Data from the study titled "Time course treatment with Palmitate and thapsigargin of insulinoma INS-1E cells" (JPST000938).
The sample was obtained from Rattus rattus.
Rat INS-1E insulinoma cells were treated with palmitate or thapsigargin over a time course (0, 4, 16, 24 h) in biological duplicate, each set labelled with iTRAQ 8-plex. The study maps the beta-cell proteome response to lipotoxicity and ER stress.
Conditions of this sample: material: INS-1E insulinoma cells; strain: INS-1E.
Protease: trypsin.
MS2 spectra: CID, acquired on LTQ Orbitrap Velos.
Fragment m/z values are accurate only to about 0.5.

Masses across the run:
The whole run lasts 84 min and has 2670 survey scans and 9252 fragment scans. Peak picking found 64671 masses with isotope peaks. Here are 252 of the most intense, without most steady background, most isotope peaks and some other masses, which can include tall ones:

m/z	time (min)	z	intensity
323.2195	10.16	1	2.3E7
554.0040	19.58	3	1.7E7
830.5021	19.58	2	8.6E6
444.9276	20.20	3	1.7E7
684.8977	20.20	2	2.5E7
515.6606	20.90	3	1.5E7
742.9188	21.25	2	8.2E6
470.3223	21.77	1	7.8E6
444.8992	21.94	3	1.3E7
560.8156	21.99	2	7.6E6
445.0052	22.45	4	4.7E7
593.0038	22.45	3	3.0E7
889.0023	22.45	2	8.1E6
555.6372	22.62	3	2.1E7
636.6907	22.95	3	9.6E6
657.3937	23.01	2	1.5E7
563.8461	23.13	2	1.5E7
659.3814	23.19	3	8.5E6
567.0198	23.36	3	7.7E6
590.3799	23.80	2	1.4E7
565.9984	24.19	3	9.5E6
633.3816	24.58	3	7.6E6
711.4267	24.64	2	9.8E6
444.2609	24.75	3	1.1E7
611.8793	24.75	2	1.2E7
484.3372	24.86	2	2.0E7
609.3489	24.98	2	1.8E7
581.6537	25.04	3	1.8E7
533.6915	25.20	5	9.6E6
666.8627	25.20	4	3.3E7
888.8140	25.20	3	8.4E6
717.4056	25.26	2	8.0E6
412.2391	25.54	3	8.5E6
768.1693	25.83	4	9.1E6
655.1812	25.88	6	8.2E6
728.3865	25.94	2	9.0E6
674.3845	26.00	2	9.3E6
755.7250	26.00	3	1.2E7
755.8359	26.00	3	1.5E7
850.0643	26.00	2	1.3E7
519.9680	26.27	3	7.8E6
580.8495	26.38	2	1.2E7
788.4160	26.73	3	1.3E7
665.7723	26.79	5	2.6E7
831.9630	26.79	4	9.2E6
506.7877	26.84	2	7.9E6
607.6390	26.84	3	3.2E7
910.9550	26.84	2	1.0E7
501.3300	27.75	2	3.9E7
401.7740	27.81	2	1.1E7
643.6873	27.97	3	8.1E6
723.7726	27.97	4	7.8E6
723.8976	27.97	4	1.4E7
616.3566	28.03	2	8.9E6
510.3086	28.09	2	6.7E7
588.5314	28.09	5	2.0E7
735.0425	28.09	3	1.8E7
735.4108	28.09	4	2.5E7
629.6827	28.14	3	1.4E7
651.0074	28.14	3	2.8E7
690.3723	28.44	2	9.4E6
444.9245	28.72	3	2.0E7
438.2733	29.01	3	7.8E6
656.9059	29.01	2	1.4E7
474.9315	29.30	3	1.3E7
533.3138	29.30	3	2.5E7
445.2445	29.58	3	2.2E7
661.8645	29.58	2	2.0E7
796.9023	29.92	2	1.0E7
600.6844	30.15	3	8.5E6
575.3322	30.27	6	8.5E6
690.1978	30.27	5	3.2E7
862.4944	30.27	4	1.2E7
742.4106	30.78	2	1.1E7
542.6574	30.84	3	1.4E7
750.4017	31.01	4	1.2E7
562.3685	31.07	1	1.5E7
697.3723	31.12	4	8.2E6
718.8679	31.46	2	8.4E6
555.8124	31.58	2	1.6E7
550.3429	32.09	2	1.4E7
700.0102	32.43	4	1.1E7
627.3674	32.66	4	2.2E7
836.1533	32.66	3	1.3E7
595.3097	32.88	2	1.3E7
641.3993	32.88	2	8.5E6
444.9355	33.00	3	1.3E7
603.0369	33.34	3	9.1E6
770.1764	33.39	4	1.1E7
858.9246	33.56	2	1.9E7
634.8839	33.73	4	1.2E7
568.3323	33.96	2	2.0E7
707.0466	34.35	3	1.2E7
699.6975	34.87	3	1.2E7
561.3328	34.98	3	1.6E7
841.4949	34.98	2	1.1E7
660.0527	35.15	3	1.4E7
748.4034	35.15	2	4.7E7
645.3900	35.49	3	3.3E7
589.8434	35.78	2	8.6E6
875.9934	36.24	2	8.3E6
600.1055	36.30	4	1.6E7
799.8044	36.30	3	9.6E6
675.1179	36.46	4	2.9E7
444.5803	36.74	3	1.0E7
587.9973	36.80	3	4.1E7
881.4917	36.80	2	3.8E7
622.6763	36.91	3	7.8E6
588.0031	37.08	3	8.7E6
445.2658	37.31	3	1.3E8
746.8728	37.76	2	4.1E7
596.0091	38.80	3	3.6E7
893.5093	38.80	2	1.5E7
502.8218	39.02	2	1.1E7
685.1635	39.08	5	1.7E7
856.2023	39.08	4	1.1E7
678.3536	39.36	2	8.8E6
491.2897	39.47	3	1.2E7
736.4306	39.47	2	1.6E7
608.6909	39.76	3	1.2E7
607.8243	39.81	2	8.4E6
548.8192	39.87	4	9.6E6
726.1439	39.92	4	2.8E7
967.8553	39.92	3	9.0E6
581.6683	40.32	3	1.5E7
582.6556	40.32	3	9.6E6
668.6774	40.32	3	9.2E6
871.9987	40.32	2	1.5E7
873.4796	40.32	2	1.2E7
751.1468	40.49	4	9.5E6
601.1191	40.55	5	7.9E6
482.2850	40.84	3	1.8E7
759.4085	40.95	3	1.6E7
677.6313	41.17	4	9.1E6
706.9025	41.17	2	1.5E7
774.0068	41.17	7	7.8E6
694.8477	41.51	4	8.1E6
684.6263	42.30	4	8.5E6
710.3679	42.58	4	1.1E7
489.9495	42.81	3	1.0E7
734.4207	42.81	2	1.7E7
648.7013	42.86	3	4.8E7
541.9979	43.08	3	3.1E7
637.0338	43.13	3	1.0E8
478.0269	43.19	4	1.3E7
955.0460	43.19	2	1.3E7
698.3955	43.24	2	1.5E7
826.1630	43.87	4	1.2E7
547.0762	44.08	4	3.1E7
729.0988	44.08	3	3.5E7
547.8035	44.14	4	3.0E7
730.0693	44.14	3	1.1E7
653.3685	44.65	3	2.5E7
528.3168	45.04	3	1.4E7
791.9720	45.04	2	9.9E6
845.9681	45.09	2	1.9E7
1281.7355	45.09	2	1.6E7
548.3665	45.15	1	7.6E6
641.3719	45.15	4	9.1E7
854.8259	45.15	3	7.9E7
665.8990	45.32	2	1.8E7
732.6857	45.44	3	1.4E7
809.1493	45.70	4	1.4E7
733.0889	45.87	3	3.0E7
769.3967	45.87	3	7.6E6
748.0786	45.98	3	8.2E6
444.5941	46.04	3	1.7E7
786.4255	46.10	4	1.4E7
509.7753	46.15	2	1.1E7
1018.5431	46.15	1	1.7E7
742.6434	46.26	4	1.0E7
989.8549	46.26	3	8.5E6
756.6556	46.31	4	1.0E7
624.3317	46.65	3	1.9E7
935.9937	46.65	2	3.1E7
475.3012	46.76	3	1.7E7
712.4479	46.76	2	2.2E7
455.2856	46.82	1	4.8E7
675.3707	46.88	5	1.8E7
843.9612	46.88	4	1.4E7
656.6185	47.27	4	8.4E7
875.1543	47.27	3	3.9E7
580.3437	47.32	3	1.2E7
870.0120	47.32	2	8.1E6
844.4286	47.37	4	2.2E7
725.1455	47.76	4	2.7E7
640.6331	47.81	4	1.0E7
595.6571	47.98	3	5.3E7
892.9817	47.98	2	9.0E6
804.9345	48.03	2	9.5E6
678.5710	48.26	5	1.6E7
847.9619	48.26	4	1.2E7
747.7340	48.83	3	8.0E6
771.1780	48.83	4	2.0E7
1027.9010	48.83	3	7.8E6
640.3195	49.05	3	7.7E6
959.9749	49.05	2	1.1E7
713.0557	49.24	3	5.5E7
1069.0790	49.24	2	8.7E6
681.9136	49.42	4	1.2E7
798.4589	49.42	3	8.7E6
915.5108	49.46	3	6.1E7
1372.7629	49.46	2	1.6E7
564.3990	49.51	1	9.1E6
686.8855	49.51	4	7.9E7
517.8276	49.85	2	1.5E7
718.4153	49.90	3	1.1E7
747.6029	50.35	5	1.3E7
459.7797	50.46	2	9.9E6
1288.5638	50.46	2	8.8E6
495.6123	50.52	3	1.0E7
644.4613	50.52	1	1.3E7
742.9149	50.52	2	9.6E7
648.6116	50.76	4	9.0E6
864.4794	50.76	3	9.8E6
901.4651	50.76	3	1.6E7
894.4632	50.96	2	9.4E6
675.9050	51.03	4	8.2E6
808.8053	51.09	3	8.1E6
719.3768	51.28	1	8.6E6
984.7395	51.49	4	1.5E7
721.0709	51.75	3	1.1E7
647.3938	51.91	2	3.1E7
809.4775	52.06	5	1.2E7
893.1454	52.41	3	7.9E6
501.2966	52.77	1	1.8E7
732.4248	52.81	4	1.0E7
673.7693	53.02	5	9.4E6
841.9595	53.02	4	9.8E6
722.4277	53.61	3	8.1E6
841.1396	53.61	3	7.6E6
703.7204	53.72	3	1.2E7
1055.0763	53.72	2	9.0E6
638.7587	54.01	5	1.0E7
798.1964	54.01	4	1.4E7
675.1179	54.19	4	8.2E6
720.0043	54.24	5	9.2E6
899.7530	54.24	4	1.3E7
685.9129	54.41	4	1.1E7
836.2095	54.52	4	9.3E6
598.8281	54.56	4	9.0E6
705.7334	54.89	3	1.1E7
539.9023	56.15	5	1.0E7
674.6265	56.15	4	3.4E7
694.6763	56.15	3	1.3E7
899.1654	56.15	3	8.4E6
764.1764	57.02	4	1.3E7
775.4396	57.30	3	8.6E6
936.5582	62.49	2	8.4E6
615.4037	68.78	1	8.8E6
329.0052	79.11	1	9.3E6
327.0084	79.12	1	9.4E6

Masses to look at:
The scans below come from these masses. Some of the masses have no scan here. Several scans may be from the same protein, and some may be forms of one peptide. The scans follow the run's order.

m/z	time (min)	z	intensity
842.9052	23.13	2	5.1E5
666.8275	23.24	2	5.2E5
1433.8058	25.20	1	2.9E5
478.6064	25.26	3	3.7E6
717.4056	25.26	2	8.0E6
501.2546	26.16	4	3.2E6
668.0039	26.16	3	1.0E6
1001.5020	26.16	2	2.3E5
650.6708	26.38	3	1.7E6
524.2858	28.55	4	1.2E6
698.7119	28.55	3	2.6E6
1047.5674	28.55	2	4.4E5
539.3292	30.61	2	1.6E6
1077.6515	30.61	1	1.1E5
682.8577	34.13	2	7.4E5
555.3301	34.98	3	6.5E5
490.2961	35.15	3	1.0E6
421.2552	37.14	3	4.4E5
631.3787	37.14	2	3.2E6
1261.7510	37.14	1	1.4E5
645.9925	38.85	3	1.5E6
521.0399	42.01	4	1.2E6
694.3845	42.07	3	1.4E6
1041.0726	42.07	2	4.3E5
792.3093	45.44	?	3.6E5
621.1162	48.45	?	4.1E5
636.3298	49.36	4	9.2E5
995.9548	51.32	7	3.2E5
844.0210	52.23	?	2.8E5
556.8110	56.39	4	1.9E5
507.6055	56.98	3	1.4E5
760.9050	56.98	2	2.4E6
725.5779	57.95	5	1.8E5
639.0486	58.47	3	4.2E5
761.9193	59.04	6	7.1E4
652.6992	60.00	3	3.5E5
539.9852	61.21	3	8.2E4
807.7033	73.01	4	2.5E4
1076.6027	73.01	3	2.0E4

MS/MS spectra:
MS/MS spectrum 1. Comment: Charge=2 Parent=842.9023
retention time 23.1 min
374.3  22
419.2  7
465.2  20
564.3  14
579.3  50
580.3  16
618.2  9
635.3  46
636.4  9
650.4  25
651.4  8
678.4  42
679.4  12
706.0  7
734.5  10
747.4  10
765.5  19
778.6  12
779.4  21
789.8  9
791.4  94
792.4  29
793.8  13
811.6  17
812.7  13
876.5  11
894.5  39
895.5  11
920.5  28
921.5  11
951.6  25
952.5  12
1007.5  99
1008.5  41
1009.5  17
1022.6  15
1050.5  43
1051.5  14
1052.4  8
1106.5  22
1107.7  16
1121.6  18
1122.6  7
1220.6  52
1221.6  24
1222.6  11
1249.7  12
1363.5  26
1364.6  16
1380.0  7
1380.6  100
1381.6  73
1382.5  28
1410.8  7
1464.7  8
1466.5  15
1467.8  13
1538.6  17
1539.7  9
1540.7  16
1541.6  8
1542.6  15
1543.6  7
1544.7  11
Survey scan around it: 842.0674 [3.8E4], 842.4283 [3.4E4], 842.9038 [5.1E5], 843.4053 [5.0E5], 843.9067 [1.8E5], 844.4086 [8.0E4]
Rank 1: (itraq8)-C(cam)NVSEGVAQC(cam)TR
Estimated probability: 99%
Peaks accounted for: 419.2 y3-NH3, 465.2 b1, 564.3 y4, 579.3 b2, 580.3 b2 isotope, 618.2 y5-NH3, 635.3 y5, 636.4 y5 isotope, 650.4 a3, 678.4 b3, 679.4 b3 isotope, 734.5 y6, 747.4 b4-H2O, 765.5 b4, 791.4 y7, 792.4 y7 isotope, 876.5 b5-H2O, 894.5 b5, 895.5 b5 isotope, 920.5 y8, 921.5 y8 isotope, 951.6 b6, 952.5 b6 isotope, 1007.5 y9, 1008.5 y9 isotope, 1022.6 a7, 1050.5 b7, 1051.5 b7 isotope, 1106.5 y10, 1107.7 y10 isotope, 1121.6 b8, 1122.6 b8 isotope, 1220.6 y11, 1221.6 y11 isotope, 1249.7 b9

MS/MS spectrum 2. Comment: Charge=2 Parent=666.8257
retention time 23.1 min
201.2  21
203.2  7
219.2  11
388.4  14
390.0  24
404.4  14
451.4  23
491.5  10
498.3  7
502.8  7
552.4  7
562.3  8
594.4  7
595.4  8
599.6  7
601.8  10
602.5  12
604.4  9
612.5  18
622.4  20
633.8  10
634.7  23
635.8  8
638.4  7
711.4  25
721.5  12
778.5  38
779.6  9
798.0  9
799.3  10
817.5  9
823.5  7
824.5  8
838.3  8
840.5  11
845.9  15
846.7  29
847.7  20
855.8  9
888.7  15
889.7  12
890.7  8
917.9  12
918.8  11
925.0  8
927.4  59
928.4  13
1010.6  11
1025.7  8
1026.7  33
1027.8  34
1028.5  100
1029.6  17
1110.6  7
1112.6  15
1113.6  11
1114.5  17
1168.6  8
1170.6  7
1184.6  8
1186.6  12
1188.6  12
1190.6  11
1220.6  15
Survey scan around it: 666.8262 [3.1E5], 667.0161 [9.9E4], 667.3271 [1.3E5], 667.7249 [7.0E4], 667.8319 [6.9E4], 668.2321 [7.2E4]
Rank 1: (itraq8)-TSEVNC(cam)YR
Estimated probability: 90%
Peaks accounted for: 498.3 y3, 595.4 y4-NH3, 604.4 b3-H2O, 612.5 y4, 622.4 b3, 711.4 y5, 721.5 b4, 817.5 b5-H2O, 823.5 y6-NH3, 840.5 y6, 927.4 y7, 928.4 y7 isotope

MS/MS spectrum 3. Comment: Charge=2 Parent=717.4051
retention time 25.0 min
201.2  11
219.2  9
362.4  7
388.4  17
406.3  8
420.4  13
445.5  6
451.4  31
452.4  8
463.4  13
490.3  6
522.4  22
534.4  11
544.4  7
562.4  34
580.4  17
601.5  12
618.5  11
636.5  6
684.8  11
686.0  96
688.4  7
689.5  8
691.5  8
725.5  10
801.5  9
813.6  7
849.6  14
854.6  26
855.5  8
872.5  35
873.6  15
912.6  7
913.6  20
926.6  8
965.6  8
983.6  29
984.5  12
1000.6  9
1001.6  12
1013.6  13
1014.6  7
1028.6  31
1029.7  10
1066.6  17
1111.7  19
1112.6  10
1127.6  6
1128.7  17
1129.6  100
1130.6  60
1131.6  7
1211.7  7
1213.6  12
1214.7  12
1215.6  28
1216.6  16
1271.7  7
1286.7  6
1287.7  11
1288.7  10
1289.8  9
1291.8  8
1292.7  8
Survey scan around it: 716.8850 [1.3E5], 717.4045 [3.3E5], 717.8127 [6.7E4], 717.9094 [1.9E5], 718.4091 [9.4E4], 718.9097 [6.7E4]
Rank 1: (itraq8)-TGVYEEK(itraq8)
Estimated probability: 99%
Peaks accounted for: 406.3 b1, 445.5 b2-H2O, 451.4 y1, 452.4 y1 isotope, 463.4 b2, 534.4 a3, 544.4 b3-H2O, 562.4 b3, 580.4 y2, 691.5 y3-H2O, 725.5 b4, 854.6 b5, 872.5 y4, 873.6 y4 isotope, 965.6 b6-H2O, 983.6 b6, 984.5 b6 isotope, 1028.6 y6, 1029.7 y6 isotope

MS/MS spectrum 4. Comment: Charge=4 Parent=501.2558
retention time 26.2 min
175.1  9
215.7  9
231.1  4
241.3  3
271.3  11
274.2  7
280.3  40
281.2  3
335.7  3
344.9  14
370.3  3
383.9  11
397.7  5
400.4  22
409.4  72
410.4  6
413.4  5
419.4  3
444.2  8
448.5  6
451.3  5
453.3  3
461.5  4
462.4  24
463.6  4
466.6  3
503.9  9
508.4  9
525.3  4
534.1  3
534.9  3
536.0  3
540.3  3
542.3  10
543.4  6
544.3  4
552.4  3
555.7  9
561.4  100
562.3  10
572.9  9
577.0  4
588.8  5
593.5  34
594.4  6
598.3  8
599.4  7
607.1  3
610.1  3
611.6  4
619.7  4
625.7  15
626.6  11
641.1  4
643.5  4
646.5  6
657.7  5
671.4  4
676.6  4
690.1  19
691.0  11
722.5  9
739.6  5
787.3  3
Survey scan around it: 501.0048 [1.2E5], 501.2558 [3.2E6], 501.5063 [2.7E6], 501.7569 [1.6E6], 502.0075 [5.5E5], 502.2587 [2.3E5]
Rank 1: (itraq8)-RVSFEM(ox)DEEERVR
Estimated probability: 99%
Peaks accounted for: 175.1 y1, 215.7 y3++, 274.2 y2, 280.3 y4++, 344.9 y5++, 400.4 y6-H2O++, 409.4 y6++, 462.4 b5++, 540.3 y8++, 542.3 y4-NH3 or b2-H2O, 593.5 b7++, 722.5 b9++

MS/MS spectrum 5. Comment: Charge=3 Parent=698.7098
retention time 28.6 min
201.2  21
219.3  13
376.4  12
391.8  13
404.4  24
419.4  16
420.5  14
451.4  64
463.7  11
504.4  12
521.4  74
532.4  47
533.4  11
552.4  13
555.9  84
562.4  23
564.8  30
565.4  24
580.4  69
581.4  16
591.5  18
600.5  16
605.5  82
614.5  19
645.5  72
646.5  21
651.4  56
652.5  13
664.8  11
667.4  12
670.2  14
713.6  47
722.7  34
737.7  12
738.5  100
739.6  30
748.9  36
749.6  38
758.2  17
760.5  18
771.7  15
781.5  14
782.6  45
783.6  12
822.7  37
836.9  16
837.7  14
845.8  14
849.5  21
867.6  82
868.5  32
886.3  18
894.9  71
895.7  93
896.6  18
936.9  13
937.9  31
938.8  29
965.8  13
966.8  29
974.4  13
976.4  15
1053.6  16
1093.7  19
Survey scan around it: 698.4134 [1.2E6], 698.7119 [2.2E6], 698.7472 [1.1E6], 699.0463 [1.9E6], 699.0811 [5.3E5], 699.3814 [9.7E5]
Rank 1: (itraq8)-NIIHGSDSVESAEK(itraq8)
Estimated probability: 99%
Peaks accounted for: 391.8 b4++, 419.4 b1, 451.4 y1, 504.4 a2, 521.4 b7++, 532.4 b2, 533.4 b2 isotope, 555.9 b8-H2O++, 564.8 b8++, 580.4 y2, 581.4 y2 isotope, 605.5 b9-H2O++, 614.5 b9++, 645.5 b3, 646.5 b3 isotope, 651.4 y3, 652.5 y3 isotope, 713.6 b11-H2O++, 722.7 b11++, 738.5 y4, 739.6 y4 isotope, 748.9 b12-H2O++, 758.2 b12++, 782.6 b4, 783.6 b4 isotope, 822.7 b13++, 849.5 y5-H2O, 867.6 y5, 868.5 y5 isotope, 1053.6 y7

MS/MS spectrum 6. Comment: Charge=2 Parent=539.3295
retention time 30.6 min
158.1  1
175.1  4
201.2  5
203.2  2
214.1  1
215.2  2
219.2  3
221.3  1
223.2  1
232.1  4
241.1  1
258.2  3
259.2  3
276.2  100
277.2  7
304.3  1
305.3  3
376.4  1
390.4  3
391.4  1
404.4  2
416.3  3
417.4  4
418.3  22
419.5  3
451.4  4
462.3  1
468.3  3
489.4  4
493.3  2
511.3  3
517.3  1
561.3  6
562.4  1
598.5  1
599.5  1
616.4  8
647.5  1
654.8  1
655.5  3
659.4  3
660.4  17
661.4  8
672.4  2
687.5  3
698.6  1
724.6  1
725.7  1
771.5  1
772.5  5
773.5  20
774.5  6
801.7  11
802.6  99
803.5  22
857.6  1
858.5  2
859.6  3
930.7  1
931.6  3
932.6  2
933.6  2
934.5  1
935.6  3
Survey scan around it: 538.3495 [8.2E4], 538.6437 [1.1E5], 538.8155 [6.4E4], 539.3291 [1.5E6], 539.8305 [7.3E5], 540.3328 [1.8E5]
Rank 1: (itraq8)-LVVADTR
Estimated probability: 99%
Peaks accounted for: 175.1 y1, 258.2 y2-H2O, 259.2 y2-NH3, 276.2 y2, 390.4 a1, 418.3 b1, 419.5 b1 isotope, 489.4 a2, 561.3 y5, 562.4 y5 isotope, 616.4 b3, 660.4 y6, 661.4 y6 isotope, 687.5 b4, 802.6 b5, 803.5 b5 isotope

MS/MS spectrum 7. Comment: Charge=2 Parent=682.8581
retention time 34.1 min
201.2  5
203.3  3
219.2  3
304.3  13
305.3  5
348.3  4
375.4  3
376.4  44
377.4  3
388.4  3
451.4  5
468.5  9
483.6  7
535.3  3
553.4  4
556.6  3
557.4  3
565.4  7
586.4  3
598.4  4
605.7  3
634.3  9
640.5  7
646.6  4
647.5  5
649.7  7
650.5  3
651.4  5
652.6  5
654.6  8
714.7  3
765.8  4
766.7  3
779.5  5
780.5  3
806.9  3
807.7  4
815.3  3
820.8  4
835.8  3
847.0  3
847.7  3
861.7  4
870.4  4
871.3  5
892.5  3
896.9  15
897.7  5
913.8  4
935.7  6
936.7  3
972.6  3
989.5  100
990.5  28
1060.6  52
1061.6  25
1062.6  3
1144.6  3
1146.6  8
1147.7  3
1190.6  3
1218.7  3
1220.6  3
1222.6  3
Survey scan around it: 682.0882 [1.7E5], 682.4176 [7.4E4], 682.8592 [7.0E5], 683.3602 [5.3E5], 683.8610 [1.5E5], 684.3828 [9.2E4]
Rank 1: (itraq8)-APIQW(diox)EER
Estimated probability: 90%
Peaks accounted for: 304.3 y2, 348.3 a1, 376.4 b1, 377.4 b1 isotope, 634.3 y4-NH3, 651.4 y4, 779.5 y5, 892.5 y6, 972.6 y7-NH3, 989.5 y7, 990.5 y7 isotope, 1190.6 b7

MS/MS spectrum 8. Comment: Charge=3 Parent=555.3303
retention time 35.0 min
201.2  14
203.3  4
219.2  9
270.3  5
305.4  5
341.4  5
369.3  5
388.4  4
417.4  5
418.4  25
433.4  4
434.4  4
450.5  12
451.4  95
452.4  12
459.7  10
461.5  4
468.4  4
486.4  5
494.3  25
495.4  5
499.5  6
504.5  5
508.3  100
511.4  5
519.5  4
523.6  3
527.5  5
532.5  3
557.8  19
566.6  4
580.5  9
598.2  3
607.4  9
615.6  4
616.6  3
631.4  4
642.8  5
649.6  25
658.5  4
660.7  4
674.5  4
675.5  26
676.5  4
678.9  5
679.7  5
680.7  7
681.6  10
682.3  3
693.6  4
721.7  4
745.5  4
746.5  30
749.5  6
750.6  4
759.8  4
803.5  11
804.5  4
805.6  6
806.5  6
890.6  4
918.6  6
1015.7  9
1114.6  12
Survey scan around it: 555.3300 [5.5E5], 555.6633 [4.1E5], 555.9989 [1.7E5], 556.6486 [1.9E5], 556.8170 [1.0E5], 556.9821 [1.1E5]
Rank 1: no reliable match

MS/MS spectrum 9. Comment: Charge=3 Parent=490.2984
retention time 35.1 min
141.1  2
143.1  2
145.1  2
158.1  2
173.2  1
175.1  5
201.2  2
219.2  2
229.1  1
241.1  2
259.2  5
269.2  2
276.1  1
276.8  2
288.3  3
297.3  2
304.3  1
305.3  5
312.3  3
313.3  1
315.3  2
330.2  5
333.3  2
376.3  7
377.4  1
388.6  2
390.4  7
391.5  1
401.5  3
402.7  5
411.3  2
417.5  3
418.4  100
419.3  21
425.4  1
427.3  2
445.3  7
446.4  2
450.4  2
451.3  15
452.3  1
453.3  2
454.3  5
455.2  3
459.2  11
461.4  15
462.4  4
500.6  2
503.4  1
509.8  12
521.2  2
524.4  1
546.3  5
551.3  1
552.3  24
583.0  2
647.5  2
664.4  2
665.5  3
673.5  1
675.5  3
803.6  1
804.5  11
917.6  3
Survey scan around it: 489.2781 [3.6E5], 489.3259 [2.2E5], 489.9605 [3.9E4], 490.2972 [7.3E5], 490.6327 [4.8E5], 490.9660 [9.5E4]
Rank 1: (itraq8)-LQEEITK(itraq8)
Estimated probability: 75%
Next best: (itraq8)-LQEELTK(itraq8) [20%]
Mass alone cannot separate the I and L versions.
Peaks accounted for (top candidate): 276.8 y2++, 390.4 a1, 402.7 b4++, 418.4 b1, 419.3 b1 isotope, 451.3 y1, 452.3 y1 isotope, 453.3 y5-H2O++, 459.2 b5++, 509.8 b6++, 546.3 b2, 552.3 y2, 665.5 y3, 675.5 b3, 804.5 b4, 917.6 b5

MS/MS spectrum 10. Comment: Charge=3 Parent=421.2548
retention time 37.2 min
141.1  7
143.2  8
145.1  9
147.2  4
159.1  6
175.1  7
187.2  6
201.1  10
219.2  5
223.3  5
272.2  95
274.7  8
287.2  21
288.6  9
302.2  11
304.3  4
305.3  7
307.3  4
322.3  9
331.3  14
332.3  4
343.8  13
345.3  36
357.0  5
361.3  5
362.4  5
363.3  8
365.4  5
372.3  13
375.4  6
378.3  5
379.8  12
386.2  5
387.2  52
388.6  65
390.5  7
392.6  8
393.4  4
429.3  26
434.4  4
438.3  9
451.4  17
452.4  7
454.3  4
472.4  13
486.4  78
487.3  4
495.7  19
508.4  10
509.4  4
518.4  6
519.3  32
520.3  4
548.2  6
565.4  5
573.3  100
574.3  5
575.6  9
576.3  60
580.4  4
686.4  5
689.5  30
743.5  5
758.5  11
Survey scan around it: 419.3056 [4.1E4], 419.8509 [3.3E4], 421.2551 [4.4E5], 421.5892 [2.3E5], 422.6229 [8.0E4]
Rank 1: (itraq8)-TIGISVDPR
Estimated probability: 90%
Peaks accounted for: 175.1 y1, 272.2 y2, 287.2 y5++, 343.8 y6++, 345.3 b4++, 363.3 y7-H2O++, 372.3 y7++, 378.3 a1, 379.8 b5-H2O++, 387.2 y3, 388.6 b5++, 438.3 b6++, 486.4 y4, 487.3 y4 isotope, 495.7 b7++, 519.3 b2, 520.3 b2 isotope, 573.3 y5, 574.3 y5 isotope, 576.3 b3, 686.4 y6, 689.5 b4, 743.5 y7

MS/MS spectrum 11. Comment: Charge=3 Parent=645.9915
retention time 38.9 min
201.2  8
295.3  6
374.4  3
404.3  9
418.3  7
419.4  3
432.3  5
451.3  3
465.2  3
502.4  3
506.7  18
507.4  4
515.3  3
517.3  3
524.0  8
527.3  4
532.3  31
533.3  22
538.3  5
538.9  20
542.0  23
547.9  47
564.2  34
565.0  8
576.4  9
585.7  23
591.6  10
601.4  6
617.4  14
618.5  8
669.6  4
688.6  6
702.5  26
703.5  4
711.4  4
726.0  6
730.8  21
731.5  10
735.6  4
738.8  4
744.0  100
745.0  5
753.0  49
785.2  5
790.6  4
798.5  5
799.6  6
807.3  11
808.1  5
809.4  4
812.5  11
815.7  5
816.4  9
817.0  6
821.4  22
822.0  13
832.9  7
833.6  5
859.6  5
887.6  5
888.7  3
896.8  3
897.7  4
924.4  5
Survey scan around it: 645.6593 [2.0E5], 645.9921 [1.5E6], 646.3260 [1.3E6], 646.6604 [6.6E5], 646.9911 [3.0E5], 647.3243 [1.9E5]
Rank 1: no confident match

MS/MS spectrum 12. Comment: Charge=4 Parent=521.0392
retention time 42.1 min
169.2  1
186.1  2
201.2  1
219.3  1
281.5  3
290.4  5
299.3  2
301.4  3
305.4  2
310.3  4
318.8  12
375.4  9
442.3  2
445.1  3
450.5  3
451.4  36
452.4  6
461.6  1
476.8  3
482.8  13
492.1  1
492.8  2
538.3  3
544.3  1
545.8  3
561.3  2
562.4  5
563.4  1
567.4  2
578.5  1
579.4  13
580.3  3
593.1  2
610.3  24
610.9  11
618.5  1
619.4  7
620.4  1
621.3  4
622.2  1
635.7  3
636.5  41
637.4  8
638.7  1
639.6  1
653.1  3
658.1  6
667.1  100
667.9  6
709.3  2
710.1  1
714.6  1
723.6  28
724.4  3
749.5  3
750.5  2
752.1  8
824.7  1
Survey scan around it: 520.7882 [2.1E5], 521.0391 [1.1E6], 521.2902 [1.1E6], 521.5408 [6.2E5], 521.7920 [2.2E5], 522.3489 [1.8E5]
Rank 1: (itraq8)-HIFGESDELIGQK(itraq8)
Estimated probability: 99%
Peaks accounted for: 290.4 y2++, 318.8 y3++, 375.4 y4++, 451.4 y1, 452.4 y1 isotope, 545.8 b7++, 562.4 y2-NH3, 563.4 y2-NH3 isotope, 579.4 y2, 580.3 y2 isotope, 610.3 b8++, 619.4 y3-NH3, 620.4 y3-NH3 isotope, 636.5 y3, 637.4 y3 isotope, 667.1 b9++, 723.6 b10++, 749.5 y4, 750.5 y4 isotope, 752.1 b11++

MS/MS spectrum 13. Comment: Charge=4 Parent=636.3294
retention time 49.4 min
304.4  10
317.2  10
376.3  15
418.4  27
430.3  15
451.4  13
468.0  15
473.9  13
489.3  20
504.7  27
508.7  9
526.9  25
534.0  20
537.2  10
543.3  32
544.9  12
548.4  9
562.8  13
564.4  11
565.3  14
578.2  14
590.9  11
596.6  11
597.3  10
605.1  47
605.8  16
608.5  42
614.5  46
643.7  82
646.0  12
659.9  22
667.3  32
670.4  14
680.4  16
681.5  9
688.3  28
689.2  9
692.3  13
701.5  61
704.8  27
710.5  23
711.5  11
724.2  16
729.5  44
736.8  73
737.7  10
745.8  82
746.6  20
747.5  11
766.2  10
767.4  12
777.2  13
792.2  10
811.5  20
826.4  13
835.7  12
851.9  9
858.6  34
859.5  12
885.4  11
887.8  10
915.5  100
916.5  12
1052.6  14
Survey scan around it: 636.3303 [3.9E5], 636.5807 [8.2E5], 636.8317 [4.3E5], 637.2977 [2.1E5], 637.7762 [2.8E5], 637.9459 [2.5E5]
Rank 1: (itraq8)-LFDRGDFYTAHGEDALLAAR
Estimated probability: 99%
Peaks accounted for: 317.2 y3, 418.4 b1, 430.3 y4, 526.9 y10++, 543.3 y5, 565.3 b2, 614.5 y6, 643.7 b14+++, 680.4 b3, 681.5 b3 isotope, 710.5 b9++, 729.5 y7, 745.8 b10++, 858.6 y8, 859.5 y8 isotope, 915.5 y9, 916.5 y9 isotope, 1052.6 y10

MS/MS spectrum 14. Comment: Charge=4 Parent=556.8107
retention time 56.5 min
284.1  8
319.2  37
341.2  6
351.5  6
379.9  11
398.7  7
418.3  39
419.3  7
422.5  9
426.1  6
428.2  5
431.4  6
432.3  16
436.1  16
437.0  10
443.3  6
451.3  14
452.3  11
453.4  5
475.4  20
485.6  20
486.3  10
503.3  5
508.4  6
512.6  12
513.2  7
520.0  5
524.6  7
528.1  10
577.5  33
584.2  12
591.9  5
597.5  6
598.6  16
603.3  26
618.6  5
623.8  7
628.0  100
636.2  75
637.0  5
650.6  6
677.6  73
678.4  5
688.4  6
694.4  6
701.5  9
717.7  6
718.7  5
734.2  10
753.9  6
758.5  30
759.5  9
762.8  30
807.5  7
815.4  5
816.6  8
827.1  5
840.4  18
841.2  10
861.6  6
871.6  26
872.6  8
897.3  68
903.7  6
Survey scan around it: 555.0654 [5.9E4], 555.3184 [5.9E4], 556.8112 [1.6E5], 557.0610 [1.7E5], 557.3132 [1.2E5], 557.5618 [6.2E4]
Rank 1: (itraq8)-IGPEGLVTEVEHGGILGSR
Estimated probability: 99%
Peaks accounted for: 319.2 y3, 418.3 b1, 419.3 b1 isotope, 432.3 y4, 475.4 b2, 577.5 y11++, 584.2 y17+++, 603.3 y18+++, 628.0 y12++, 677.6 y13++, 701.5 b4, 734.2 y14++, 758.5 b5, 759.5 b5 isotope, 762.8 y15++, 827.1 y16++, 840.4 b14++, 871.6 b6, 872.6 b6 isotope, 897.3 b15++

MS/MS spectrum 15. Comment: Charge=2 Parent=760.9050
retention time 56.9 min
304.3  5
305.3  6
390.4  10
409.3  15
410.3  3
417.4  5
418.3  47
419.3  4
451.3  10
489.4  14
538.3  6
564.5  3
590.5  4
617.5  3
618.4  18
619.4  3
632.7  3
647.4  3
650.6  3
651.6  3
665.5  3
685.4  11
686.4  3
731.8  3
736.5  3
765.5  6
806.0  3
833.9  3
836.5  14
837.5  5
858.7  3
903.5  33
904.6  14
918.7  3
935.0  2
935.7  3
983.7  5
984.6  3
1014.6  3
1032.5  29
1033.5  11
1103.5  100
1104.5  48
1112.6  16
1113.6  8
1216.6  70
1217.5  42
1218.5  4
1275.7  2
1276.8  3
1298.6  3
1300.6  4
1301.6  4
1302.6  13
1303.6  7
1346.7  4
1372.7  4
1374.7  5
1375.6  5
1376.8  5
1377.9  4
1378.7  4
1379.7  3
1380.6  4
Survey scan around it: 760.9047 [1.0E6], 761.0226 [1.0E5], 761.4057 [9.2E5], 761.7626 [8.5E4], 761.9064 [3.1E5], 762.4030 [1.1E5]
Rank 1: (itraq8)-IAEFAFEYAR
Estimated probability: 99%
Peaks accounted for: 390.4 a1, 409.3 y3, 410.3 y3 isotope, 418.3 b1, 419.3 b1 isotope, 489.4 b2, 538.3 y4, 590.5 a3, 618.4 b3, 619.4 b3 isotope, 685.4 y5, 686.4 y5 isotope, 765.5 b4, 836.5 b5, 837.5 b5 isotope, 903.5 y7, 904.6 y7 isotope, 983.7 b6, 984.6 b6 isotope, 1014.6 y8-H2O, 1032.5 y8, 1033.5 y8 isotope, 1103.5 y9, 1104.5 y9 isotope, 1112.6 b7, 1113.6 b7 isotope, 1275.7 b8, 1346.7 b9

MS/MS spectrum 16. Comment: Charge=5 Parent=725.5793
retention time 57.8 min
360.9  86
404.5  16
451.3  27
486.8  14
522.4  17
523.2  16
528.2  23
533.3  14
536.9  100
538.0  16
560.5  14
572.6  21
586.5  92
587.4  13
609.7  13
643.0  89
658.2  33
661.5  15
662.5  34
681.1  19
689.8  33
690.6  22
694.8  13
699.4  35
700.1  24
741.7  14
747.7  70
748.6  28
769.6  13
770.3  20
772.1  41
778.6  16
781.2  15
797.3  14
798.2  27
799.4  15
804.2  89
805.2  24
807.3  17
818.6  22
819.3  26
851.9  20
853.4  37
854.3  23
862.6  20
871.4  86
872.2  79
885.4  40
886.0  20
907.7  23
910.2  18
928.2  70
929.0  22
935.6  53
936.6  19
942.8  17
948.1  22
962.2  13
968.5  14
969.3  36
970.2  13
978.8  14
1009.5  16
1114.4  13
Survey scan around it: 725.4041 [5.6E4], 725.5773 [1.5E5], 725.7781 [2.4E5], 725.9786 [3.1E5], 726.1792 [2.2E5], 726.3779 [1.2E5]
Rank 1: (itraq8)-VEESGEHVILGTGELYLDC(cam)VM(ox)HDLRK(itraq8)
Estimated probability: 99%
Peaks accounted for: 360.9 y3++, 404.5 b1, 451.3 y1, 533.3 b2, 536.9 b7++, 560.5 y6++, 586.5 b8++, 643.0 b9++, 662.5 b3, 699.4 b10++, 747.7 y9++, 798.2 b13-H2O++, 804.2 y10++, 807.3 b13++, 818.6 y4-NH3 or y18+++, 862.6 b14-H2O++, 871.4 b14++, 928.2 b15++, 935.6 b6, 936.6 b6 isotope, 1009.5 b16++

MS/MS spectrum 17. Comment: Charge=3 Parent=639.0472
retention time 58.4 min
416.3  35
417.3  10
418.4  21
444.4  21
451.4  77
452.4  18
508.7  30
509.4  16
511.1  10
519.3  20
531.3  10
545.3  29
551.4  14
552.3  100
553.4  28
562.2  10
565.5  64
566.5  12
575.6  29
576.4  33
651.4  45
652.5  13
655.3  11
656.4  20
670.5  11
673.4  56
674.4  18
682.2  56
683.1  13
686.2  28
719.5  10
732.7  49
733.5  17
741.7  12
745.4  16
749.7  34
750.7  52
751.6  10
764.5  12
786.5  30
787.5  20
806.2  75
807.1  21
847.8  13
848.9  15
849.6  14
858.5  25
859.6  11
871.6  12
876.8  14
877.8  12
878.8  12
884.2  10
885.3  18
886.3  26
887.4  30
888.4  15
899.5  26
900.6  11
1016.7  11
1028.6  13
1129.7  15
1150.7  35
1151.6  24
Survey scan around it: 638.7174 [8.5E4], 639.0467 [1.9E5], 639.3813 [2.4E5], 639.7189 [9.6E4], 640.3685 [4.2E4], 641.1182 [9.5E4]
Rank 1: (itraq8)-LLRAEELIQEIQR
Estimated probability: 99%
Peaks accounted for: 416.3 y3, 417.3 y3 isotope, 418.4 b1, 444.4 b5++, 531.3 b2, 545.3 y4, 565.5 b7++, 656.4 y5-NH3, 670.5 b3-NH3, 673.4 y5, 674.4 y5 isotope, 686.2 b9++, 749.7 y12++, 750.7 b10++, 786.5 y6, 899.5 y7, 900.6 y7 isotope, 1016.7 b6, 1028.6 y8, 1129.7 b7

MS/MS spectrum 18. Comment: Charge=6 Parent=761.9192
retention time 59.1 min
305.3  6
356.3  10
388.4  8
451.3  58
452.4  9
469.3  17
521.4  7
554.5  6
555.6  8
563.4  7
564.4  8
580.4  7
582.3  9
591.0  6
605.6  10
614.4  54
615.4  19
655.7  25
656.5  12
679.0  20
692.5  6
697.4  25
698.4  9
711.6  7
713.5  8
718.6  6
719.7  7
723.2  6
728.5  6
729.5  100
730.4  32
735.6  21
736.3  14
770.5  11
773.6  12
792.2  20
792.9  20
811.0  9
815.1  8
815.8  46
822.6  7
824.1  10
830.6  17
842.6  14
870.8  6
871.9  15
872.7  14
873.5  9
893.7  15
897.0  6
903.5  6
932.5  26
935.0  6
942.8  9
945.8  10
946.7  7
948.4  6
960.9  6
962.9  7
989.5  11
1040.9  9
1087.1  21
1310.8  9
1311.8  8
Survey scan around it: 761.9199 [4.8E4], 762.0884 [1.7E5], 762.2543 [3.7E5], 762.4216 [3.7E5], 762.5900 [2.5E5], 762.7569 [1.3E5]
Rank 1: (itraq8)-N(deam)IIHGSDSVESAEK(itraq8)EIGLWFK(itraq8)PEELIDYK(itraq8) with an M+2 precursor
Estimated probability: 50%
Next best: (itraq8)-NIIHGSDSVESAEK(itraq8)EIGLWFK(itraq8)PEELIDYK(itraq8) with an M+3 precursor [35%]
Either deamidation, or the instrument picked a heavier isotope.
Peaks accounted for (top candidate): 451.3 y1, 452.4 y1 isotope, 614.4 y2, 615.4 y2 isotope, 711.6 y3-H2O, 723.2 b11++, 729.5 y3, 730.4 y3 isotope, 736.3 b15+++, 822.6 b5-H2O, 830.6 y15+++ or b18+++, 842.6 y4, 945.8 y10++, 1310.8 y8, 1311.8 y8 isotope

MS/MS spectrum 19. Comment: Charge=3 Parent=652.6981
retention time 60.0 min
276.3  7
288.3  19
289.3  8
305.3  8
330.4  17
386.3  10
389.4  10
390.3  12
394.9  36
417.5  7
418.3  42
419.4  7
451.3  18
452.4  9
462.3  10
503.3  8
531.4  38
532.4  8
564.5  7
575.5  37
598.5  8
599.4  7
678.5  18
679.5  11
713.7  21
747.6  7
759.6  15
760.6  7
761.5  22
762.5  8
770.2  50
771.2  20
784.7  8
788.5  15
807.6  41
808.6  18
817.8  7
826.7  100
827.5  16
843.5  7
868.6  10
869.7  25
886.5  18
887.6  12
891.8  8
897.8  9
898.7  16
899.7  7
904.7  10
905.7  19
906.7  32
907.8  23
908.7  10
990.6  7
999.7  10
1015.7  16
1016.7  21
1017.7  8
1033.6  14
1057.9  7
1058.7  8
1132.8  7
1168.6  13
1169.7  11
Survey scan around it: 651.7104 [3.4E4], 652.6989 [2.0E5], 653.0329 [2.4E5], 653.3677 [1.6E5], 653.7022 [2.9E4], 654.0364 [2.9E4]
Rank 1: (itraq8)-ILFEVFDENRLTR
Estimated probability: 65%
Next best: (itraq8)-LLFEVFDENRLTR [35%]
Mass alone cannot separate the I and L versions.
Peaks accounted for (top candidate): 276.3 y2, 330.4 y5++, 389.4 y3, 390.3 a1, 394.9 y6++, 418.3 b1, 419.4 b1 isotope, 531.4 b2, 532.4 b2 isotope, 575.5 y9++, 678.5 b3, 713.7 y11++, 770.2 y12++, 784.7 b10++, 788.5 y6, 807.6 b4, 808.6 b4 isotope, 886.5 y7-NH3, 887.6 y7-NH3 isotope, 906.7 b5, 907.8 b5 isotope, 1033.6 y8-NH3, 1168.6 b7, 1169.7 b7 isotope

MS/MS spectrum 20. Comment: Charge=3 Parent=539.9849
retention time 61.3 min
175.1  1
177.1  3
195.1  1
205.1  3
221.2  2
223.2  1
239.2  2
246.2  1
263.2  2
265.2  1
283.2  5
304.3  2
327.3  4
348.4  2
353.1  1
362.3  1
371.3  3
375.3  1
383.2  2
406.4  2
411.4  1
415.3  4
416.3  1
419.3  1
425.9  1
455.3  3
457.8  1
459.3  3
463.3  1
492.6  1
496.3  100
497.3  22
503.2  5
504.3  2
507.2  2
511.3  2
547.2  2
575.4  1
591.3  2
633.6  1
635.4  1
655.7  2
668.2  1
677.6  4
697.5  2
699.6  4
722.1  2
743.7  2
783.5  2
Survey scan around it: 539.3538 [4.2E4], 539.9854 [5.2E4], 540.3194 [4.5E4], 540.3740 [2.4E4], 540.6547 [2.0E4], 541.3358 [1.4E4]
Rank 1: not identified

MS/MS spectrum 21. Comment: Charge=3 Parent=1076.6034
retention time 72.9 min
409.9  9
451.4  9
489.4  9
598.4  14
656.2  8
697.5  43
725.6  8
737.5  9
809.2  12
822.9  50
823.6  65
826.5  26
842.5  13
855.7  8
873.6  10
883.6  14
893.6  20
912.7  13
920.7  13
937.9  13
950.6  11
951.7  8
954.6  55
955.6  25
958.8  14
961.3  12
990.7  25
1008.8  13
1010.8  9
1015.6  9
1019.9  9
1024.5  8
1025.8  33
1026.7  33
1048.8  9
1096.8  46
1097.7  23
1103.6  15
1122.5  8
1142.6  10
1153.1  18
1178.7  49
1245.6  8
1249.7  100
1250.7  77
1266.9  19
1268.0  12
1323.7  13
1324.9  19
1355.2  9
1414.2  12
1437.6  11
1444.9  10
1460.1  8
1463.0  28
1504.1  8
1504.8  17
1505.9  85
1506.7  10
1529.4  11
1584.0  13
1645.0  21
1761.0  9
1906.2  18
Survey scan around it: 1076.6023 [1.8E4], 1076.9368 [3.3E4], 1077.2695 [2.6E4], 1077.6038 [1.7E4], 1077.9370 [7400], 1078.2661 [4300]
Rank 1: (itraq8)-LAYVAAGDLAPINAFIGGLAAQEVM(ox)K(itraq8)
Estimated probability: 99%
Peaks accounted for: 451.4 y1, 489.4 b2, 598.4 y2, 697.5 y3, 822.9 b14++, 826.5 y4, 893.6 b6, 950.6 b7, 954.6 y5, 955.6 y5 isotope, 1025.8 y17++, 1096.8 y7, 1097.7 y7 isotope, 1178.7 b9, 1249.7 b10, 1250.7 b10 isotope, 1323.7 y10, 1584.0 y12, 1645.0 b14

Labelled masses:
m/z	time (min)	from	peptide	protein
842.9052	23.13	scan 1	(itraq8)-C(cam)NVSEGVAQC(cam)TR	Tpi1
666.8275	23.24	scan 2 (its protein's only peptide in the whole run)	(itraq8)-TSEVNC(cam)YR	Cnbp (rests on one peptide)
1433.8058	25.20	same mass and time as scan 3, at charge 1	(itraq8)-TGVYEEK(itraq8)	Canx
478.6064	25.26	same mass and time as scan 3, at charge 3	(itraq8)-TGVYEEK(itraq8)	Canx
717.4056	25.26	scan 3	(itraq8)-TGVYEEK(itraq8)	Canx
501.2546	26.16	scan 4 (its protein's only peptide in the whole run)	(itraq8)-RVSFEM(ox)DEEERVR	Chchd6 (rests on one peptide)
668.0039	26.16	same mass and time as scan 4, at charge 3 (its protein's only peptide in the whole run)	(itraq8)-RVSFEM(ox)DEEERVR	Chchd6 (rests on one peptide)
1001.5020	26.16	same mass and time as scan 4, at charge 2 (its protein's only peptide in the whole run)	(itraq8)-RVSFEM(ox)DEEERVR	Chchd6 (rests on one peptide)
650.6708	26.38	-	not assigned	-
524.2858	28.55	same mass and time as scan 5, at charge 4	(itraq8)-NIIHGSDSVESAEK(itraq8)	Nme2 (or a close relative)
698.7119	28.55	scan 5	(itraq8)-NIIHGSDSVESAEK(itraq8)	Nme2 (or a close relative)
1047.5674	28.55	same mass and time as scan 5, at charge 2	(itraq8)-NIIHGSDSVESAEK(itraq8)	Nme2 (or a close relative)
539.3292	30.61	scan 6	(itraq8)-LVVADTR	Uba1
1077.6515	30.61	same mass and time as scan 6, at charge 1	(itraq8)-LVVADTR	Uba1
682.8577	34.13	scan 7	(itraq8)-APIQW(diox)EER	Idh3a
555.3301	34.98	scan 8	not assigned	-
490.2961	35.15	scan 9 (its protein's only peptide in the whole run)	(itraq8)-LQEEITK(itraq8) (I or L uncertain)	Usp14 (rests on one peptide)
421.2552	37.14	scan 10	(itraq8)-TIGISVDPR	Rpl13
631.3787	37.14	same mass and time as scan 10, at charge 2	(itraq8)-TIGISVDPR	Rpl13
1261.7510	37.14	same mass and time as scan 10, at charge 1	(itraq8)-TIGISVDPR	Rpl13
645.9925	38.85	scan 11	not assigned	-
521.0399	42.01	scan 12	(itraq8)-HIFGESDELIGQK(itraq8)	Tpi1
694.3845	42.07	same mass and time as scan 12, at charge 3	(itraq8)-HIFGESDELIGQK(itraq8)	Tpi1
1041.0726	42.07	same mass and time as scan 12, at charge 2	(itraq8)-HIFGESDELIGQK(itraq8)	Tpi1
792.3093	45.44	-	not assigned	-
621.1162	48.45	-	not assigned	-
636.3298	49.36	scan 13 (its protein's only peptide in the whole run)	(itraq8)-LFDRGDFYTAHGEDALLAAR	Msh2 (rests on one peptide)
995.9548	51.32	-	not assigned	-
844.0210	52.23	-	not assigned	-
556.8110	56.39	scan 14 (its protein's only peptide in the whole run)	(itraq8)-IGPEGLVTEVEHGGILGSR	Pklr (rests on one peptide)
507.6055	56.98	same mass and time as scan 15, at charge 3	(itraq8)-IAEFAFEYAR	Idh3a
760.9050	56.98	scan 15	(itraq8)-IAEFAFEYAR	Idh3a
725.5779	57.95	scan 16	(itraq8)-VEESGEHVILGTGELYLDC(cam)VM(ox)HDLRK(itraq8)	Eftud2
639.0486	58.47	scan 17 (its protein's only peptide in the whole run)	(itraq8)-LLRAEELIQEIQR	Rabep2 (rests on one peptide)
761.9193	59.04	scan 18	(itraq8)-N(deam)IIHGSDSVESAEK(itraq8)EIGLWFK(itraq8)PEELIDYK(itraq8) with an M+2 precursor (uncertain)	Nme2
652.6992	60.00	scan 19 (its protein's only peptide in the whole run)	(itraq8)-ILFEVFDENRLTR (I or L uncertain)	Nedd4 (rests on one peptide)
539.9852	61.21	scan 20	not assigned	-
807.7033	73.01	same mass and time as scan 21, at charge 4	(itraq8)-LAYVAAGDLAPINAFIGGLAAQEVM(ox)K(itraq8)	Uba1
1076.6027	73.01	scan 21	(itraq8)-LAYVAAGDLAPINAFIGGLAAQEVM(ox)K(itraq8)	Uba1

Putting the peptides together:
- Scans 1 and 12: 2 peptides of Triosephosphate isomerase (Tpi1, P48500, Rattus norvegicus). These scans cover residues 101-113 and 195-206 of its 249 residues.
- Scans 5 and 18: 2 peptides of Nucleoside diphosphate kinase B (Nme2, P19804, Rattus norvegicus). These scans cover residues 115-143 of its 152 residues. 1 of the peptides could also come from a close relative.
- Scans 6 and 21: 2 peptides of Ubiquitin-like modifier-activating enzyme 1 (Uba1, Q5U300, Rattus norvegicus). These scans cover residues 186-192 and 386-411 of its 1058 residues.
- Scans 7 and 15: 2 peptides of Isocitrate dehydrogenase [NAD] subunit alpha, mitochondrial (Idh3a, Q99NA5, Rattus norvegicus). These scans cover residues 59-66 and 179-188 of its 366 residues.